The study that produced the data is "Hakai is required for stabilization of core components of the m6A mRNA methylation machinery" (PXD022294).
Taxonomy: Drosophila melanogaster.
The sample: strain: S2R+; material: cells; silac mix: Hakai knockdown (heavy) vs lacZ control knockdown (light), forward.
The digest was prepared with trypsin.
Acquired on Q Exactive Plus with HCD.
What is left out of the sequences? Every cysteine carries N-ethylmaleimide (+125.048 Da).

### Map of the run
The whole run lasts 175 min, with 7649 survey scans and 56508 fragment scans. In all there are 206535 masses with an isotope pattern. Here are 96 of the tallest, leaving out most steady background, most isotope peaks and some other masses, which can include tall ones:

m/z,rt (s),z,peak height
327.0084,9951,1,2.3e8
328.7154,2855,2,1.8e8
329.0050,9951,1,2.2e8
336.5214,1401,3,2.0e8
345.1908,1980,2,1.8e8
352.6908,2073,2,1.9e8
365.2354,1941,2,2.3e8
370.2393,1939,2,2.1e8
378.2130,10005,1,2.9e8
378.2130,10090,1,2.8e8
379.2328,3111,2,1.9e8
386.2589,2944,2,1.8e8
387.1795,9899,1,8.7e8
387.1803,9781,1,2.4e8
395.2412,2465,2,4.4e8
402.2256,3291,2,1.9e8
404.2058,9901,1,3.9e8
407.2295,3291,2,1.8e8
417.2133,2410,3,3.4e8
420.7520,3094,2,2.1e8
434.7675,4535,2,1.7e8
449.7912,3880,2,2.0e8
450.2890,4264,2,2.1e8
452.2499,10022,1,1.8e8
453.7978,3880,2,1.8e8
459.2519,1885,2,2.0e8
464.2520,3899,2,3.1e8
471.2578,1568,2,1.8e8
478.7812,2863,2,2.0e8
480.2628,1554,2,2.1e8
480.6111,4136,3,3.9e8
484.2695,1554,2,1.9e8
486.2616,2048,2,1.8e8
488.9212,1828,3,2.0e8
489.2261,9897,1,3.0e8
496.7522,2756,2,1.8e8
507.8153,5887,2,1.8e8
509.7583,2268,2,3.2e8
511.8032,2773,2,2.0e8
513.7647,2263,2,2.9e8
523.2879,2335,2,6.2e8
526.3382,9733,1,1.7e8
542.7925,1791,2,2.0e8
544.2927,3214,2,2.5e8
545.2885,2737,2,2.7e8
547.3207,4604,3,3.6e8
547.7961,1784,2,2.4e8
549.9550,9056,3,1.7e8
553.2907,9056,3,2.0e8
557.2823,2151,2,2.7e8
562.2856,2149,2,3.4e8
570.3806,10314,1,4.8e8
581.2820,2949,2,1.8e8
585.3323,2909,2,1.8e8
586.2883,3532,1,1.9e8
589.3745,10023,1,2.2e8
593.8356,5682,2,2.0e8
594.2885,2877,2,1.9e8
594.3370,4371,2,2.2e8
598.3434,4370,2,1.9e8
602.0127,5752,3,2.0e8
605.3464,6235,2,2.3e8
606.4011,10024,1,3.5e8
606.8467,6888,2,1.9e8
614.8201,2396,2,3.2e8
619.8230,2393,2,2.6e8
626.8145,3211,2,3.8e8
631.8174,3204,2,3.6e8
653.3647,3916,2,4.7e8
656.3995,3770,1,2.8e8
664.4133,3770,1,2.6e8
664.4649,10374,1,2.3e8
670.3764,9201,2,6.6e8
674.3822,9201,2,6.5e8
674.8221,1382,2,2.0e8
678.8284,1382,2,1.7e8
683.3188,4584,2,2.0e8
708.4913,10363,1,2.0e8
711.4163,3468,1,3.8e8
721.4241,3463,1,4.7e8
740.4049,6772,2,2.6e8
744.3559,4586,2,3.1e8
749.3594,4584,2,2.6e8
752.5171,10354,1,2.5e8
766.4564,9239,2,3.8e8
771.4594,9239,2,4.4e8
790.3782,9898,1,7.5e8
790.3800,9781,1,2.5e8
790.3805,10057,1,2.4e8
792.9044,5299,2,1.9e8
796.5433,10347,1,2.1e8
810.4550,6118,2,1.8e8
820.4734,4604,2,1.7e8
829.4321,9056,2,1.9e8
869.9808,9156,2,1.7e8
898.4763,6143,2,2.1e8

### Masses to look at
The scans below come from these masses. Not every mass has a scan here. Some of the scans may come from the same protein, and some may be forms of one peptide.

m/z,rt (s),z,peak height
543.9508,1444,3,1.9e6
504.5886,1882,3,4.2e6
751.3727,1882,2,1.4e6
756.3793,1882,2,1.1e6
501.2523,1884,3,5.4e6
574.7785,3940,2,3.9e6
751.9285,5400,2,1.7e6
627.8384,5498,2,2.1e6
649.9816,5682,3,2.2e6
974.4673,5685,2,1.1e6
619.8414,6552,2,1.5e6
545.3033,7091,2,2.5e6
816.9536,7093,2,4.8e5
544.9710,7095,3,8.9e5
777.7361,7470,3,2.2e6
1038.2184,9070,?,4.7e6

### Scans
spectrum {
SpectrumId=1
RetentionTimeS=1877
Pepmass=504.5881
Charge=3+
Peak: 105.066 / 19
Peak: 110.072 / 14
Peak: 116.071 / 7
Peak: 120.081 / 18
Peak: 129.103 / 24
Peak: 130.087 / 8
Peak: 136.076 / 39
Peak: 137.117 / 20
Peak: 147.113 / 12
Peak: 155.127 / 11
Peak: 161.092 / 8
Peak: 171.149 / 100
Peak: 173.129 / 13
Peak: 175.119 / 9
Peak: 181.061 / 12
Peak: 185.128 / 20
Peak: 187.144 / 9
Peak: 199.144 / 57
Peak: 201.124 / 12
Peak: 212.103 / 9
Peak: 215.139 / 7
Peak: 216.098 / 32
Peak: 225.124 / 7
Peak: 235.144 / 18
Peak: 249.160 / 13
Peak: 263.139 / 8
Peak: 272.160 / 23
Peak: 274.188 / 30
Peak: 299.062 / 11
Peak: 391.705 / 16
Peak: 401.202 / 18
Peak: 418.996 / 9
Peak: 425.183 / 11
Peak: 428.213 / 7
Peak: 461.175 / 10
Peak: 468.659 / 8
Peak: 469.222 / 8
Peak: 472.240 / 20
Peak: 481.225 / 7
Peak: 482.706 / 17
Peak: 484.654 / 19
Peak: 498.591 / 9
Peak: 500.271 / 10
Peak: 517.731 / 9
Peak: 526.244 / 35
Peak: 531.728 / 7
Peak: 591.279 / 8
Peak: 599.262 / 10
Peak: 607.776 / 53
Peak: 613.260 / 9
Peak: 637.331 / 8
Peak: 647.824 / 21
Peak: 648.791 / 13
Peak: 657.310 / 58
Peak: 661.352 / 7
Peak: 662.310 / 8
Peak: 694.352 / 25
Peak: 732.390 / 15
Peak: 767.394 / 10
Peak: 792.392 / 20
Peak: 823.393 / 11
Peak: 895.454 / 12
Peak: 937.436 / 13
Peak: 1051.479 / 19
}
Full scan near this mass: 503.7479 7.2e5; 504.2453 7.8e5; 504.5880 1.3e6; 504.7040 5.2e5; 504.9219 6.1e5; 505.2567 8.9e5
Candidates: {"VVVYNNEGHVESR(+10)": "99%"}
Protein: 6-phosphofructo 2-kinase/fructose 2,6-bisphosphatase long form (Pfrx, Q9VWH7)
Labelled peaks:
185.13 → y1
272.16 → y2
401.20 → y3
500.27 → y4
637.33 → y5
694.35 → y6
823.39 → y7
937.44 → y8
469.22 → y8++
1051.48 → y9
526.24 → y9++
607.78 → y10++
657.31 → y11++
199.14 → b2
517.73 → y9-NH3++
599.26 → y10-NH3++
648.79 → y11-NH3++
171.15 → a2
235.14 → int VY-CO
263.14 → int VY
110.07 → immonium H
136.08 → immonium Y

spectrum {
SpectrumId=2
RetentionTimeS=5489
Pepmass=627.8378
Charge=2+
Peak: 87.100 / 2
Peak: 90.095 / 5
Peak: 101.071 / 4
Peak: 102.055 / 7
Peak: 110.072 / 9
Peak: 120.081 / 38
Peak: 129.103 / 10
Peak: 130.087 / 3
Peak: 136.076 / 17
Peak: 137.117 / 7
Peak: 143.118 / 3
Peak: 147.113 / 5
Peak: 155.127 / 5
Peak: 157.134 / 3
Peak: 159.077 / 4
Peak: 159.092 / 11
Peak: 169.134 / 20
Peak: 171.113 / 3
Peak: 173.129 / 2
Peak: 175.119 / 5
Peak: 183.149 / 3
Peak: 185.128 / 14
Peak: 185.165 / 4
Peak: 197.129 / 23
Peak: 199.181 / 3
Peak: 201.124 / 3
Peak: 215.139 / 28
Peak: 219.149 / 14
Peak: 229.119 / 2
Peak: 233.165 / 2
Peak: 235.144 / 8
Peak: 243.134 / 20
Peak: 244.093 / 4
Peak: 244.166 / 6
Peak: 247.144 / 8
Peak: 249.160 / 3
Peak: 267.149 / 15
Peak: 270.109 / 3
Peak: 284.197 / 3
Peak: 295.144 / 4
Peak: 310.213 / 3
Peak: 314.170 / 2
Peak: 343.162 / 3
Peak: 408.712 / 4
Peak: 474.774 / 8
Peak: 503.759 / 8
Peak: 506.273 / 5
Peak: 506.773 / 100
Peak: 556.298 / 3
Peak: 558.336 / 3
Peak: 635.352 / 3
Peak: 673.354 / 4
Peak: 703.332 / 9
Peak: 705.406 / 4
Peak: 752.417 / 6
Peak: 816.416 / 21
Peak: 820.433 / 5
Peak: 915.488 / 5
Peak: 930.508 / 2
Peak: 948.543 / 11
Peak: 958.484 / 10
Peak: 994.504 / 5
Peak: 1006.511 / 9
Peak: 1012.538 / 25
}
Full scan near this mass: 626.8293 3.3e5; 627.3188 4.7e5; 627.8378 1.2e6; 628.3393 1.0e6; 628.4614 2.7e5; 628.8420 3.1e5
Candidates: {"LEPVIM(ox)ELER(+10)": "99%"}
Protein: 6-phosphofructo 2-kinase/fructose 2,6-bisphosphatase long form (Pfrx, Q9VWH7)
Labelled peaks:
185.13 → y1
314.17 → y2
556.30 → y4
703.33 → y5
816.42 → y6
408.71 → y6++
915.49 → y7
1012.54 → y8
506.77 → y8++
243.13 → b2
343.16 → y5-H2O++
752.42 → y6-CH4SO
948.54 → y8-CH4SO
474.77 → y8-CH4SO++
215.14 → a2
310.21 → int PVI
102.06 → immonium E

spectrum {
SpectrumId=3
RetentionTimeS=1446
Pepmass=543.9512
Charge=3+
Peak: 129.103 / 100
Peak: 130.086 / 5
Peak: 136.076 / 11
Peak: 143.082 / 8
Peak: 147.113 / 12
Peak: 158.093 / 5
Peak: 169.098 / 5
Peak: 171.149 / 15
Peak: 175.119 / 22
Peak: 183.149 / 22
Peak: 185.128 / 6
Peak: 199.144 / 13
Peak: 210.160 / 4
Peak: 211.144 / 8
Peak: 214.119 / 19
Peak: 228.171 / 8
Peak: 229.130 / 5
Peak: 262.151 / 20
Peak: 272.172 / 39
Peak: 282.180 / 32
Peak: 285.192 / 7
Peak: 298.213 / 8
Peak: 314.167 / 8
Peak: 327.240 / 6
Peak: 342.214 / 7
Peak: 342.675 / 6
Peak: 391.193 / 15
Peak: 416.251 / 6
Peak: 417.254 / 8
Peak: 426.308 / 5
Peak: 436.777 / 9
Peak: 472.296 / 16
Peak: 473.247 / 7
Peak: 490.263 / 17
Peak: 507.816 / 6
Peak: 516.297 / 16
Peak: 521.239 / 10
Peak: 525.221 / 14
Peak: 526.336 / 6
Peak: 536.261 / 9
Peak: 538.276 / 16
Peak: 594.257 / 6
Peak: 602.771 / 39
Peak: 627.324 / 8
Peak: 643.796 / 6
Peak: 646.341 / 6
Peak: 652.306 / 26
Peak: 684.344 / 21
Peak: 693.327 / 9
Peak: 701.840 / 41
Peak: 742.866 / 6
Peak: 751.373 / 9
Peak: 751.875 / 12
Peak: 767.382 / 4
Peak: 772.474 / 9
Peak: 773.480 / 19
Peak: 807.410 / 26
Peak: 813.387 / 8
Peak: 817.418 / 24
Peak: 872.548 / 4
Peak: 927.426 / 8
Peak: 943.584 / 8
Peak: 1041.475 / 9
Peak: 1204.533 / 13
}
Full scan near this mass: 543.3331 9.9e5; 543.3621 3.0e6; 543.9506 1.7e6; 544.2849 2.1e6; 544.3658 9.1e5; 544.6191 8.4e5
Candidates: {"KVVVYNNEGHVESR": "99%"}
Protein: 6-phosphofructo 2-kinase/fructose 2,6-bisphosphatase long form (Pfrx, Q9VWH7)
Labelled peaks:
175.12 → y1
262.15 → y2
391.19 → y3
490.26 → y4
627.32 → y5
314.17 → y5++
684.34 → y6
342.68 → y6++
813.39 → y7
927.43 → y8
1041.48 → y9
521.24 → y9++
1204.53 → y10
602.77 → y10++
652.31 → y11++
701.84 → y12++
751.37 → y13++
228.17 → b2
327.24 → b3
426.31 → b4
158.09 → y1-NH3
594.26 → y10-NH3++
643.80 → y11-NH3++
693.33 → y12-NH3++
742.87 → y13-NH3++
210.16 → b2-H2O
211.14 → b2-NH3
538.28 → prec-NH3+++
171.15 → int VV-CO
199.14 → int VV
298.21 → int VVV
136.08 → immonium Y
751.88 → y13++ isotope

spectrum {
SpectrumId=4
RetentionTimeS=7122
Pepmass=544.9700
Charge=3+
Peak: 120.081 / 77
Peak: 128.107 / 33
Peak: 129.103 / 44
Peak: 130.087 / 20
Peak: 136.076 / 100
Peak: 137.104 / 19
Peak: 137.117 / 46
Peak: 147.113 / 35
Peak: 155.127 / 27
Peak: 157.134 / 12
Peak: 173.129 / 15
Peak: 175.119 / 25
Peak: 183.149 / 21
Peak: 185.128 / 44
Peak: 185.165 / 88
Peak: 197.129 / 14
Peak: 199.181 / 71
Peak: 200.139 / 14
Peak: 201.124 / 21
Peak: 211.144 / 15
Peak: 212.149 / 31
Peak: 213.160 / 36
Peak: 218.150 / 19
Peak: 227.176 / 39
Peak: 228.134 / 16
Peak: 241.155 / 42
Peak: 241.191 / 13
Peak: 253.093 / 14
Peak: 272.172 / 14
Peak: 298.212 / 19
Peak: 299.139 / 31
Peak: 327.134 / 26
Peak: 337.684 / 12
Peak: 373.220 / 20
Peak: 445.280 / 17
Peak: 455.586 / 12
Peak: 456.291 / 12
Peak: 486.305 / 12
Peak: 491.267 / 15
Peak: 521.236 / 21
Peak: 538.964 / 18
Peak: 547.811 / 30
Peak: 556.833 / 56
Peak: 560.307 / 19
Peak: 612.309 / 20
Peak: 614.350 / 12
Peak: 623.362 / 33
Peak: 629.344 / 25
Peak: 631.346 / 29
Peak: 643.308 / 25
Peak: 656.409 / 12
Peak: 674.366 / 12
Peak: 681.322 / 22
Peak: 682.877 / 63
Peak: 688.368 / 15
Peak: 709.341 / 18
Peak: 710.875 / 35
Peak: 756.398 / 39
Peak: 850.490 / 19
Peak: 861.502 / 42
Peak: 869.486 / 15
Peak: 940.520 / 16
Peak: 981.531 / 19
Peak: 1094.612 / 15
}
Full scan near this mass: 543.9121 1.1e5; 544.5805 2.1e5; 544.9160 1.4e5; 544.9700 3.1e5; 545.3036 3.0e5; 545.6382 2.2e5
Candidates: {"IVYYLMNIHITPR": "99%"}
Protein: 6-phosphofructo 2-kinase/fructose 2,6-bisphosphatase long form (Pfrx, Q9VWH7)
Labelled peaks:
175.12 → y1
272.17 → y2
373.22 → y3
486.31 → y4
623.36 → y5
850.49 → y7
981.53 → y8
491.27 → y8++
1094.61 → y9
547.81 → y9++
629.34 → y10++
710.88 → y11++
213.16 → b2
185.17 → a2
538.96 → prec-H2O+++
136.08 → immonium Y

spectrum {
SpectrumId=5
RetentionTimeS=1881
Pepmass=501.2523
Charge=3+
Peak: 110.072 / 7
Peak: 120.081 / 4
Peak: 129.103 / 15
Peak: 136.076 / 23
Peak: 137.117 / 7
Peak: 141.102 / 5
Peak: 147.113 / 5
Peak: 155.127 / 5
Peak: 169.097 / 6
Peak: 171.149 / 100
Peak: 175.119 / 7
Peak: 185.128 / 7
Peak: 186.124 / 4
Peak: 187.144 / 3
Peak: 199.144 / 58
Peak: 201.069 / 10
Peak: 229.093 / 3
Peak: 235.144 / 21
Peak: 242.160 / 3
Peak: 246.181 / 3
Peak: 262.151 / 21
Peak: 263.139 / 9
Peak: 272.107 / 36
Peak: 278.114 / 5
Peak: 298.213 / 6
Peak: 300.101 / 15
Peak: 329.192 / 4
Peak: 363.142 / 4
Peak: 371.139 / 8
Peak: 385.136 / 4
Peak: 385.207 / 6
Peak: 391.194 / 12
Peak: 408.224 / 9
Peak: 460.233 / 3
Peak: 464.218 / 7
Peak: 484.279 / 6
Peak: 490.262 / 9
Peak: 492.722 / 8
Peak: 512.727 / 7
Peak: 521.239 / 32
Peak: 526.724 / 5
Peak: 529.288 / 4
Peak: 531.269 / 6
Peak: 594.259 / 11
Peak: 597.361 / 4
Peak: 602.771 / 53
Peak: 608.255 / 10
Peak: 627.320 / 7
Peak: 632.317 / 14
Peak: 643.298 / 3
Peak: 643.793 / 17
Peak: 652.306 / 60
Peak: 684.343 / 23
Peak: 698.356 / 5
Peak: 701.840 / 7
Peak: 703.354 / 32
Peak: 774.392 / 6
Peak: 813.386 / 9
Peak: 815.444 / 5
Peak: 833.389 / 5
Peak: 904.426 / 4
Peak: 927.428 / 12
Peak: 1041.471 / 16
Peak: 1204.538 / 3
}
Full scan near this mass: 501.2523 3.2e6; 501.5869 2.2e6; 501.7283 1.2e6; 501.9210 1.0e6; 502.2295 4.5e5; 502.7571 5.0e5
Relative to scan 1, this peptide measures about 10.01 Da lighter. The peaks in common include that scan's b2. Shifted by that mass: scan 1's y1 to 175.12, y2 to 262.15, y3 to 391.19, y4 to 490.26, y5 to 627.32.
Candidates: {"VVVYNNEGHVESR": "99%"}
Protein: 6-phosphofructo 2-kinase/fructose 2,6-bisphosphatase long form (Pfrx, Q9VWH7)
Labelled peaks:
175.12 → y1
262.15 → y2
391.19 → y3
490.26 → y4
627.32 → y5
684.34 → y6
813.39 → y7
927.43 → y8
464.22 → y8++
1041.47 → y9
521.24 → y9++
1204.54 → y10
602.77 → y10++
652.31 → y11++
701.84 → y12++
199.14 → b2
298.21 → b3
512.73 → y9-NH3++
594.26 → y10-NH3++
643.30 → y11-H2O++
643.79 → y11-NH3++
171.15 → a2
229.09 → int NN
235.14 → int VY-CO
263.14 → int VY
278.11 → int YN
110.07 → immonium H
136.08 → immonium Y

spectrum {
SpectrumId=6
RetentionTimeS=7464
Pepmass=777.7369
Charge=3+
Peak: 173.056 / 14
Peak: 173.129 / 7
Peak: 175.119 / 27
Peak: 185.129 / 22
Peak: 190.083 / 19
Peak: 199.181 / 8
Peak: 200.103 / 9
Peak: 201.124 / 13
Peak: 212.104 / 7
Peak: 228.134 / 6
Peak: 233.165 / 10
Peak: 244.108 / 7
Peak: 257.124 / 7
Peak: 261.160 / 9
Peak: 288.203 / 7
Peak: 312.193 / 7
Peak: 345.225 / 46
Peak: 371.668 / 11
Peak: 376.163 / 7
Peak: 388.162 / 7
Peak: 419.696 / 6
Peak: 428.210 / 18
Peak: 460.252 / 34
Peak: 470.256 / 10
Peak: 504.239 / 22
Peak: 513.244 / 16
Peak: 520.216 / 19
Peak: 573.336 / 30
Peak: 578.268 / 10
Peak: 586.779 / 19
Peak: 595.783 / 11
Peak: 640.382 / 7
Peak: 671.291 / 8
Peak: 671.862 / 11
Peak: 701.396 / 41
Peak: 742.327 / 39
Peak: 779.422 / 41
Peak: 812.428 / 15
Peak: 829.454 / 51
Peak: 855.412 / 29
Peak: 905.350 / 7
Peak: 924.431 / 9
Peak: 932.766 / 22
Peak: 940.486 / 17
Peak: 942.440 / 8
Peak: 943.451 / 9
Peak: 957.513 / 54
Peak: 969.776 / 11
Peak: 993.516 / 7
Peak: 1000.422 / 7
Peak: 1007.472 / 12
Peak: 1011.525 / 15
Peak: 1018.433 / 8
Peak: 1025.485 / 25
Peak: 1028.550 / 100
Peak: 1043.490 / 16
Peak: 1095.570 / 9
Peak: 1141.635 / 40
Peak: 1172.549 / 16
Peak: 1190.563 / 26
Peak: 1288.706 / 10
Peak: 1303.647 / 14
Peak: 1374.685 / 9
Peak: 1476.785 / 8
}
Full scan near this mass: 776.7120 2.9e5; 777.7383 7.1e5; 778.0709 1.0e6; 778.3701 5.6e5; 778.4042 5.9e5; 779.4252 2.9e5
Candidates: {"GHQYANALSTFIAQQQIDGLR": "99%"}
Protein: 6-phosphofructo 2-kinase/fructose 2,6-bisphosphatase long form (Pfrx, Q9VWH7)
Labelled peaks:
175.12 → y1
288.20 → y2
345.23 → y3
460.25 → y4
573.34 → y5
701.40 → y6
829.45 → y7
957.51 → y8
1028.55 → y9
1141.64 → y10
1288.71 → y11
1476.79 → y13
671.29 → b6
742.33 → b7
371.67 → b7++
855.41 → b8
428.21 → b8++
942.44 → b9
1043.49 → b10
1190.56 → b11
595.78 → b11++
1303.65 → b12
1374.69 → b13
812.43 → y7-NH3
940.49 → y8-NH3
470.26 → y8-H2O++
1011.53 → y9-NH3
419.70 → b8-NH3++
924.43 → b9-H2O
1025.49 → b10-H2O
513.24 → b10-H2O++
1172.55 → b11-H2O
586.78 → b11-H2O++
173.06 → int DG
173.13 → int LS-CO
185.13 → int AL
200.10 → int AQ
201.12 → int LS
233.17 → int FI-CO
257.12 → int QQ
261.16 → int FI
943.45 → b9 isotope

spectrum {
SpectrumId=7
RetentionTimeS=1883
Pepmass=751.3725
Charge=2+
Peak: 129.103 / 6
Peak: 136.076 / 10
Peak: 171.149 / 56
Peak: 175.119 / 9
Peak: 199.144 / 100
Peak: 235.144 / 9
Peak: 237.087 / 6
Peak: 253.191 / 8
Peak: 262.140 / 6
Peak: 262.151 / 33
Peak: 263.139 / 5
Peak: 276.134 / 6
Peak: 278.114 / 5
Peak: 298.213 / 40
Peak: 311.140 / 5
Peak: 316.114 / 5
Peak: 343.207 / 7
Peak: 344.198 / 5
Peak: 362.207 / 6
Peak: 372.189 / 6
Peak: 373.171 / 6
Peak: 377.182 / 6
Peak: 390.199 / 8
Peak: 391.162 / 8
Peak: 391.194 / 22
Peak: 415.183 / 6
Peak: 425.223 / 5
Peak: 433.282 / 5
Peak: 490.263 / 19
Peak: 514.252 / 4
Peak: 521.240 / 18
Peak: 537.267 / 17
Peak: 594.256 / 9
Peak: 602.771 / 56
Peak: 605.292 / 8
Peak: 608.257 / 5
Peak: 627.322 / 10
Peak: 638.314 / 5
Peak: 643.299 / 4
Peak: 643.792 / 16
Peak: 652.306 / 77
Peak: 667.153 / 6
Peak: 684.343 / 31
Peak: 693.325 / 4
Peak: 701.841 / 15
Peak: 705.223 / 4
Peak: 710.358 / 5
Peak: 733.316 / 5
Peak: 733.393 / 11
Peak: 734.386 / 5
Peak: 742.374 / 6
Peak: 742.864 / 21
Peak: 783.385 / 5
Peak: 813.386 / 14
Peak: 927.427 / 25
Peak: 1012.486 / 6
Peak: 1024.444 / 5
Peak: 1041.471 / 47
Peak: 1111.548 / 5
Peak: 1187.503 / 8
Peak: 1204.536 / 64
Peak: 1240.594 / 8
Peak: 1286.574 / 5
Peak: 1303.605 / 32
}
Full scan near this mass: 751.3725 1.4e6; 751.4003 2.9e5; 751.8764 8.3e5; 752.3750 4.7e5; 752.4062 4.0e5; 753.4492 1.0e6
Same neutral mass as scan 5, in a different charge state and at about the same time. The peaks in common include scan 5's y7, y8, y9, y9++, y10, y10++, y11++ and y12++.
Candidates: {"VVVYNNEGHVESR": "99%"}
Protein: 6-phosphofructo 2-kinase/fructose 2,6-bisphosphatase long form (Pfrx, Q9VWH7)
Labelled peaks:
175.12 → y1
262.15 → y2
391.19 → y3
490.26 → y4
627.32 → y5
684.34 → y6
813.39 → y7
927.43 → y8
1041.47 → y9
521.24 → y9++
1204.54 → y10
602.77 → y10++
1303.61 → y11
652.31 → y11++
701.84 → y12++
199.14 → b2
298.21 → b3
1012.49 → b9
1111.55 → b10
1240.59 → b11
1024.44 → y9-NH3
1187.50 → y10-NH3
594.26 → y10-NH3++
1286.57 → y11-NH3
643.30 → y11-H2O++
643.79 → y11-NH3++
693.33 → y12-NH3++
171.15 → a2
742.37 → prec-H2O++
742.86 → prec-NH3++
235.14 → int VY-CO
263.14 → int VY
278.11 → int YN
362.21 → int VVY
377.18 → int VYN
136.08 → immonium Y

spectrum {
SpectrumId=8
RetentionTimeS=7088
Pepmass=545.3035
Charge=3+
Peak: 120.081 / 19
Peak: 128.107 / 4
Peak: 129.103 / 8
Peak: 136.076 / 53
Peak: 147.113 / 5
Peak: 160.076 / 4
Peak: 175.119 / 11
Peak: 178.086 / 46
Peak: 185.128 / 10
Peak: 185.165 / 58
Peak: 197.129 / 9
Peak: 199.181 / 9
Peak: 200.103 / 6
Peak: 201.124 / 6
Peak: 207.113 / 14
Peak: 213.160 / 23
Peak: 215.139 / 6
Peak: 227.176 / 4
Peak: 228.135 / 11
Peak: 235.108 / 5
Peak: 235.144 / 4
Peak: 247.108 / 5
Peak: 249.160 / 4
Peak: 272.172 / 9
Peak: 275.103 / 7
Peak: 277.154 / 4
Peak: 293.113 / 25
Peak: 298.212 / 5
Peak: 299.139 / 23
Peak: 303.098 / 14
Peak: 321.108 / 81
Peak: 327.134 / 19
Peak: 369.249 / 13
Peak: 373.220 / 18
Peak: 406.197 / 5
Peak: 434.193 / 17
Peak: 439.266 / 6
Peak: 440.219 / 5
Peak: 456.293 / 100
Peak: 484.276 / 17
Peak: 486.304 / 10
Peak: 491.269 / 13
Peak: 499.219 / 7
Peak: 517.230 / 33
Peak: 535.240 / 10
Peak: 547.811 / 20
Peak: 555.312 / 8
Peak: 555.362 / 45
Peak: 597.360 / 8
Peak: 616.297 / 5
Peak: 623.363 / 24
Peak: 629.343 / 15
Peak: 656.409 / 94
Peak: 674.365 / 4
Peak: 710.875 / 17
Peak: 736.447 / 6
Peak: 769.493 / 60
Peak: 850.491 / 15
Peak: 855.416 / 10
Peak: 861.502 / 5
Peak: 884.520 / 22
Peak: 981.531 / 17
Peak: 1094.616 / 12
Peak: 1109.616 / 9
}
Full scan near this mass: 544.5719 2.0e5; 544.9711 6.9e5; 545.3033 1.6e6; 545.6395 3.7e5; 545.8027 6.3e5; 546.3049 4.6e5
Candidates: {"IVYYLMNIHITPR as its M+1 isotope": "99%"}
Protein: 6-phosphofructo 2-kinase/fructose 2,6-bisphosphatase long form (Pfrx, Q9VWH7)
Labelled peaks:
175.12 → y1
272.17 → y2
373.22 → y3
486.30 → y4
623.36 → y5
736.45 → y6
850.49 → y7
981.53 → y8
491.27 → y8++
1094.62 → y9
547.81 → y9++
629.34 → y10++
710.88 → y11++
213.16 → b2
235.14 → y4-NH3++
185.17 → a2
440.22 → int YYL
136.08 → immonium Y

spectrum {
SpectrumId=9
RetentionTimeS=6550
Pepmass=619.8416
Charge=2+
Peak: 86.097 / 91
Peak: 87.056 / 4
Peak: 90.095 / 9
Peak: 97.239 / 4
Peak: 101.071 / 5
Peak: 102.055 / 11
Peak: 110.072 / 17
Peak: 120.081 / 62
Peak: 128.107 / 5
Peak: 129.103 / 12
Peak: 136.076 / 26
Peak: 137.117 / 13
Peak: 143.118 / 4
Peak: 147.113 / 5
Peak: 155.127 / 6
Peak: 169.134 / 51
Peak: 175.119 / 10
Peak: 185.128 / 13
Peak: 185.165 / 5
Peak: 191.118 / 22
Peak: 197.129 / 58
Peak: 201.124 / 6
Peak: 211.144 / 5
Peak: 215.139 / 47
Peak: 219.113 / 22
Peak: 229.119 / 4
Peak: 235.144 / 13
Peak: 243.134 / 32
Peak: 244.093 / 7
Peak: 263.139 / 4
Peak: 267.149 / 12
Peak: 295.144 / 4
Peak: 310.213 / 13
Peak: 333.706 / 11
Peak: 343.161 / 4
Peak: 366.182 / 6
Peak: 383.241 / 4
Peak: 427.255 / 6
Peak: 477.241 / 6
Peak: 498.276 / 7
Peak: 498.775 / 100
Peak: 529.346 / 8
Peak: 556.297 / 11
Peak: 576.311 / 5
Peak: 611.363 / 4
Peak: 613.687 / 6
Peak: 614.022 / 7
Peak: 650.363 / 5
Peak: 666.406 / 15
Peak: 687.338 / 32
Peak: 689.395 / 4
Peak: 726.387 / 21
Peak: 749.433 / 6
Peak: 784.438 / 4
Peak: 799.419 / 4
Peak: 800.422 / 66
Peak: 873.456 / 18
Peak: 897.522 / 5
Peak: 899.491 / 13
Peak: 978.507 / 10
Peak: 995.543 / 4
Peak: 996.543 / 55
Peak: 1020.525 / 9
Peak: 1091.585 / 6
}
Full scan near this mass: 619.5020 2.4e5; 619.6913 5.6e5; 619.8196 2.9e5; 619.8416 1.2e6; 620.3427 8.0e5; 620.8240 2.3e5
Compared with scan 2, the neutral mass is about 15.99 Da lighter. Shared peaks include scan 2's b2, y1 and y4. Moved by the same mass, divided by the ion's charge: scan 2's y5 to 687.34, y6 to 800.42, y7 to 899.49, y8 to 996.54, y8++ to 498.78.
Candidates: {"LEPVIMELER(+10)": "99%"}
Protein: 6-phosphofructo 2-kinase/fructose 2,6-bisphosphatase long form (Pfrx, Q9VWH7)
Labelled peaks:
185.13 → y1
427.26 → y3
556.30 → y4
687.34 → y5
800.42 → y6
899.49 → y7
996.54 → y8
498.78 → y8++
243.13 → b2
215.14 → a2
169.13 → int PV-CO
197.13 → int PV
310.21 → int PVI
86.10 → immonium L/I
102.06 → immonium E

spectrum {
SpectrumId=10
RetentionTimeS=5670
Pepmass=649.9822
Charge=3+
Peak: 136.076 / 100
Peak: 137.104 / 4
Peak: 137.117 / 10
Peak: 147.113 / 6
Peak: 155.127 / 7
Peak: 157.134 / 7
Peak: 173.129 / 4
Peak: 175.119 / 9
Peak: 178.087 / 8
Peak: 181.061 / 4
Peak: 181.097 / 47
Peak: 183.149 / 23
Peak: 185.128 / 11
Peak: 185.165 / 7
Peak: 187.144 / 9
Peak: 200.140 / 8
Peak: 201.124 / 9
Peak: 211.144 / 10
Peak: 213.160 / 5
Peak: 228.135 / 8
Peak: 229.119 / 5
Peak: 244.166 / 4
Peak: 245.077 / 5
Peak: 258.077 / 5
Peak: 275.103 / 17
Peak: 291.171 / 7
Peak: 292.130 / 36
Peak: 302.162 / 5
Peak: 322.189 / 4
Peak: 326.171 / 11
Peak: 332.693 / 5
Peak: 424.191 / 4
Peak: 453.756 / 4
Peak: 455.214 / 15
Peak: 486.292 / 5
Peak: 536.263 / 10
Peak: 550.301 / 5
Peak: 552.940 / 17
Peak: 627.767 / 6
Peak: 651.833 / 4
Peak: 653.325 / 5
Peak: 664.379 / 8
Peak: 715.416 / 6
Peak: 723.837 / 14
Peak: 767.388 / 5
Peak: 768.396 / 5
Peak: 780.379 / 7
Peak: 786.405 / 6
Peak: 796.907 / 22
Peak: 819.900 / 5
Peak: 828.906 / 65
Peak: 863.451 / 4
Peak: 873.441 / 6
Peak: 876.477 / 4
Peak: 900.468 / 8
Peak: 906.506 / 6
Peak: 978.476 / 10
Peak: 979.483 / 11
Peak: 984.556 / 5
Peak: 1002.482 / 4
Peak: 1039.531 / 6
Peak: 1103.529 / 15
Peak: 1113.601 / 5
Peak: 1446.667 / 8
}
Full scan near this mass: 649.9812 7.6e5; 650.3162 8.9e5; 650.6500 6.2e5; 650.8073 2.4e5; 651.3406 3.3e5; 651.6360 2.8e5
Candidates: {"YQPIDEVTESHLSFM(ox)K(+8)": "99%"}
Protein: 6-phosphofructo 2-kinase/fructose 2,6-bisphosphatase long form (Pfrx, Q9VWH7)
Labelled peaks:
155.13 → y1
302.16 → y2
536.26 → y4
786.41 → y6
873.44 → y7
1002.48 → y8
1103.53 → y9
1446.67 → y12
723.84 → y12++
780.38 → y13++
828.91 → y14++
552.94 → y14+++
292.13 → b2
137.12 → y1-H2O
768.40 → y6-H2O
1039.53 → y9-CH4SO
796.91 → y14-CH4SO++
819.90 → y14-H2O++
275.10 → b2-NH3
173.13 → int VT-CO
183.15 → int PI-CO
201.12 → int VT
211.14 → int PI
229.12 → int ID
245.08 → int DE
326.17 → int PID
455.21 → int PIDE
136.08 → immonium Y

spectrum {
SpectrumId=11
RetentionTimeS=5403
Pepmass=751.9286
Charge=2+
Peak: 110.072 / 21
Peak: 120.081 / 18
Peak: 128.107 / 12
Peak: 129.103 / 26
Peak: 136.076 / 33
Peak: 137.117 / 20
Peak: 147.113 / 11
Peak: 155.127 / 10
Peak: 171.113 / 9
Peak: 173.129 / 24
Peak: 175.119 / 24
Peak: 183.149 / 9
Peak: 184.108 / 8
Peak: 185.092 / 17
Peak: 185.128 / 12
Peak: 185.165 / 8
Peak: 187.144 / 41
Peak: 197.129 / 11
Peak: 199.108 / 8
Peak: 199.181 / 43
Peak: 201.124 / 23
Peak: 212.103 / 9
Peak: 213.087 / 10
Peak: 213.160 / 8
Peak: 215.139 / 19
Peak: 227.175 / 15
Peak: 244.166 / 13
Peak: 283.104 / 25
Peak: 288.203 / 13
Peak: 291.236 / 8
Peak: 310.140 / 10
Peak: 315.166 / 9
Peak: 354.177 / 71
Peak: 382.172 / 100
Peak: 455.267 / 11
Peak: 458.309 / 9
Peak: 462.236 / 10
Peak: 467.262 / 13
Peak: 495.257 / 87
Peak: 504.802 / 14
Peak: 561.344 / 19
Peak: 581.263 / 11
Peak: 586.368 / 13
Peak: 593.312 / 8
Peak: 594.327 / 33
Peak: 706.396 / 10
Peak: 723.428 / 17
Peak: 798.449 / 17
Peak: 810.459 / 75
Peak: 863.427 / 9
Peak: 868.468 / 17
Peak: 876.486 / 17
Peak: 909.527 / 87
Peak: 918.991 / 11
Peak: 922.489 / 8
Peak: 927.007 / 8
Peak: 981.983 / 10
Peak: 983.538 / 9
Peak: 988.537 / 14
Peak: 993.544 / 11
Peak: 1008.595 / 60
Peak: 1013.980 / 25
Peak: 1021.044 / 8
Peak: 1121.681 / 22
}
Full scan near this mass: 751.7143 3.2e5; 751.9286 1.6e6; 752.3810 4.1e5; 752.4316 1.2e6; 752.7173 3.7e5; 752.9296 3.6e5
Candidates: {"(pyro)-QGNVLVVSHQAVLR": "99%"}
Protein: 6-phosphofructo 2-kinase/fructose 2,6-bisphosphatase long form (Pfrx, Q9VWH7)
Labelled peaks:
175.12 → y1
288.20 → y2
458.31 → y4
586.37 → y5
723.43 → y6
810.46 → y7
909.53 → y8
455.27 → y8++
1008.60 → y9
504.80 → y9++
1121.68 → y10
561.34 → y10++
283.10 → b3
382.17 → b4
495.26 → b5
594.33 → b6
706.40 → y6-NH3
354.18 → a4
467.26 → a5
171.11 → int AV
185.17 → int VL-CO
213.16 → int VL
110.07 → immonium H

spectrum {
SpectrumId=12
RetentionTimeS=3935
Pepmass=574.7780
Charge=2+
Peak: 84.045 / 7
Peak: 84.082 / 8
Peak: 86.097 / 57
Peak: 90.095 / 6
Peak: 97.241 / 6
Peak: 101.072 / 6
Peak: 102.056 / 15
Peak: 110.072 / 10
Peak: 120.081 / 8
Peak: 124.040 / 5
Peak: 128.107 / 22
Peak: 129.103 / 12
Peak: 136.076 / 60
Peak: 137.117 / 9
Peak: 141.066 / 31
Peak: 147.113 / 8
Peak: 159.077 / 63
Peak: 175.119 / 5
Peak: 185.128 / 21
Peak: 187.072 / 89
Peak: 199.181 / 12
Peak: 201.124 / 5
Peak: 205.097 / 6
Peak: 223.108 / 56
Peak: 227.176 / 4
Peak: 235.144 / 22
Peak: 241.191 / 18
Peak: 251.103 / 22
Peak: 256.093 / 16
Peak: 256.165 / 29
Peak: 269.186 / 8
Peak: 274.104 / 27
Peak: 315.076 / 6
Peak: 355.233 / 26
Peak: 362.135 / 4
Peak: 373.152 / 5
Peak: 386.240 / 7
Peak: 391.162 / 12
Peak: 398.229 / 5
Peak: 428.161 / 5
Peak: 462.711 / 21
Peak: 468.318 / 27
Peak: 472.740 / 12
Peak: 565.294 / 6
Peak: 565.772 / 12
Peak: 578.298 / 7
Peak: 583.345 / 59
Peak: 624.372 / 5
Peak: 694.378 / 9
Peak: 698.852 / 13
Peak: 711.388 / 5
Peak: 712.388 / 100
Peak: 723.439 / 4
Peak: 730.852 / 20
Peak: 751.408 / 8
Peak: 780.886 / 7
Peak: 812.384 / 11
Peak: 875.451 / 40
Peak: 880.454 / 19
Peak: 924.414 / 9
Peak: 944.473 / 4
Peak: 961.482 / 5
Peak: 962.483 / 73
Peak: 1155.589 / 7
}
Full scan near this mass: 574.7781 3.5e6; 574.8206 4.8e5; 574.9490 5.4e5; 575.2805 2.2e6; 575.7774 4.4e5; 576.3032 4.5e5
Candidates: {"GESYEDLVAR(+10)": "99%"}
Protein: 6-phosphofructo 2-kinase/fructose 2,6-bisphosphatase long form (Pfrx, Q9VWH7)
Labelled peaks:
185.13 → y1
256.17 → y2
355.23 → y3
468.32 → y4
583.35 → y5
712.39 → y6
875.45 → y7
962.48 → y8
187.07 → b2
274.10 → b3
694.38 → y6-H2O
944.47 → y8-H2O
472.74 → y8-H2O++
256.09 → b3-H2O
159.08 → a2
565.77 → prec-H2O++
223.11 → int SY-CO
251.10 → int SY
84.05 → immonium E-H2O
86.10 → immonium L/I
102.06 → immonium E
136.08 → immonium Y

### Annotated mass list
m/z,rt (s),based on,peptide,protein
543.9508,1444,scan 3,KVVVYNNEGHVESR,Pfrx
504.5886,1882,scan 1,VVVYNNEGHVESR(+10),Pfrx
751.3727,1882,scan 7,VVVYNNEGHVESR,Pfrx
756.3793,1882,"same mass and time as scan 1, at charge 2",VVVYNNEGHVESR(+10),Pfrx
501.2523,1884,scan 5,VVVYNNEGHVESR,Pfrx
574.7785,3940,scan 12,GESYEDLVAR(+10),Pfrx
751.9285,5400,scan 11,(pyro)-QGNVLVVSHQAVLR,Pfrx
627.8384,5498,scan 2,LEPVIM(ox)ELER(+10),Pfrx
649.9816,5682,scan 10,YQPIDEVTESHLSFM(ox)K(+8),Pfrx
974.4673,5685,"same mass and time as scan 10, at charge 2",YQPIDEVTESHLSFM(ox)K(+8),Pfrx
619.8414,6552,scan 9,LEPVIMELER(+10),Pfrx
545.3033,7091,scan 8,IVYYLMNIHITPR as its M+1 isotope,Pfrx
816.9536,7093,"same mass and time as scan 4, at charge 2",IVYYLMNIHITPR,Pfrx
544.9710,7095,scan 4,IVYYLMNIHITPR,Pfrx
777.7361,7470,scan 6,GHQYANALSTFIAQQQIDGLR,Pfrx
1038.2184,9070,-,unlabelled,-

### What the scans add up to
- Scans 1, 2, 3, 4, 5, 6, 7, 8, 9, 10, 11 and 12: 8 peptides of 6-phosphofructo 2-kinase/fructose 2,6-bisphosphatase long form (Pfrx, Q9VWH7). These scans cover residues 418-433, 440-466, 494-514 and 579-612 of its 716 residues.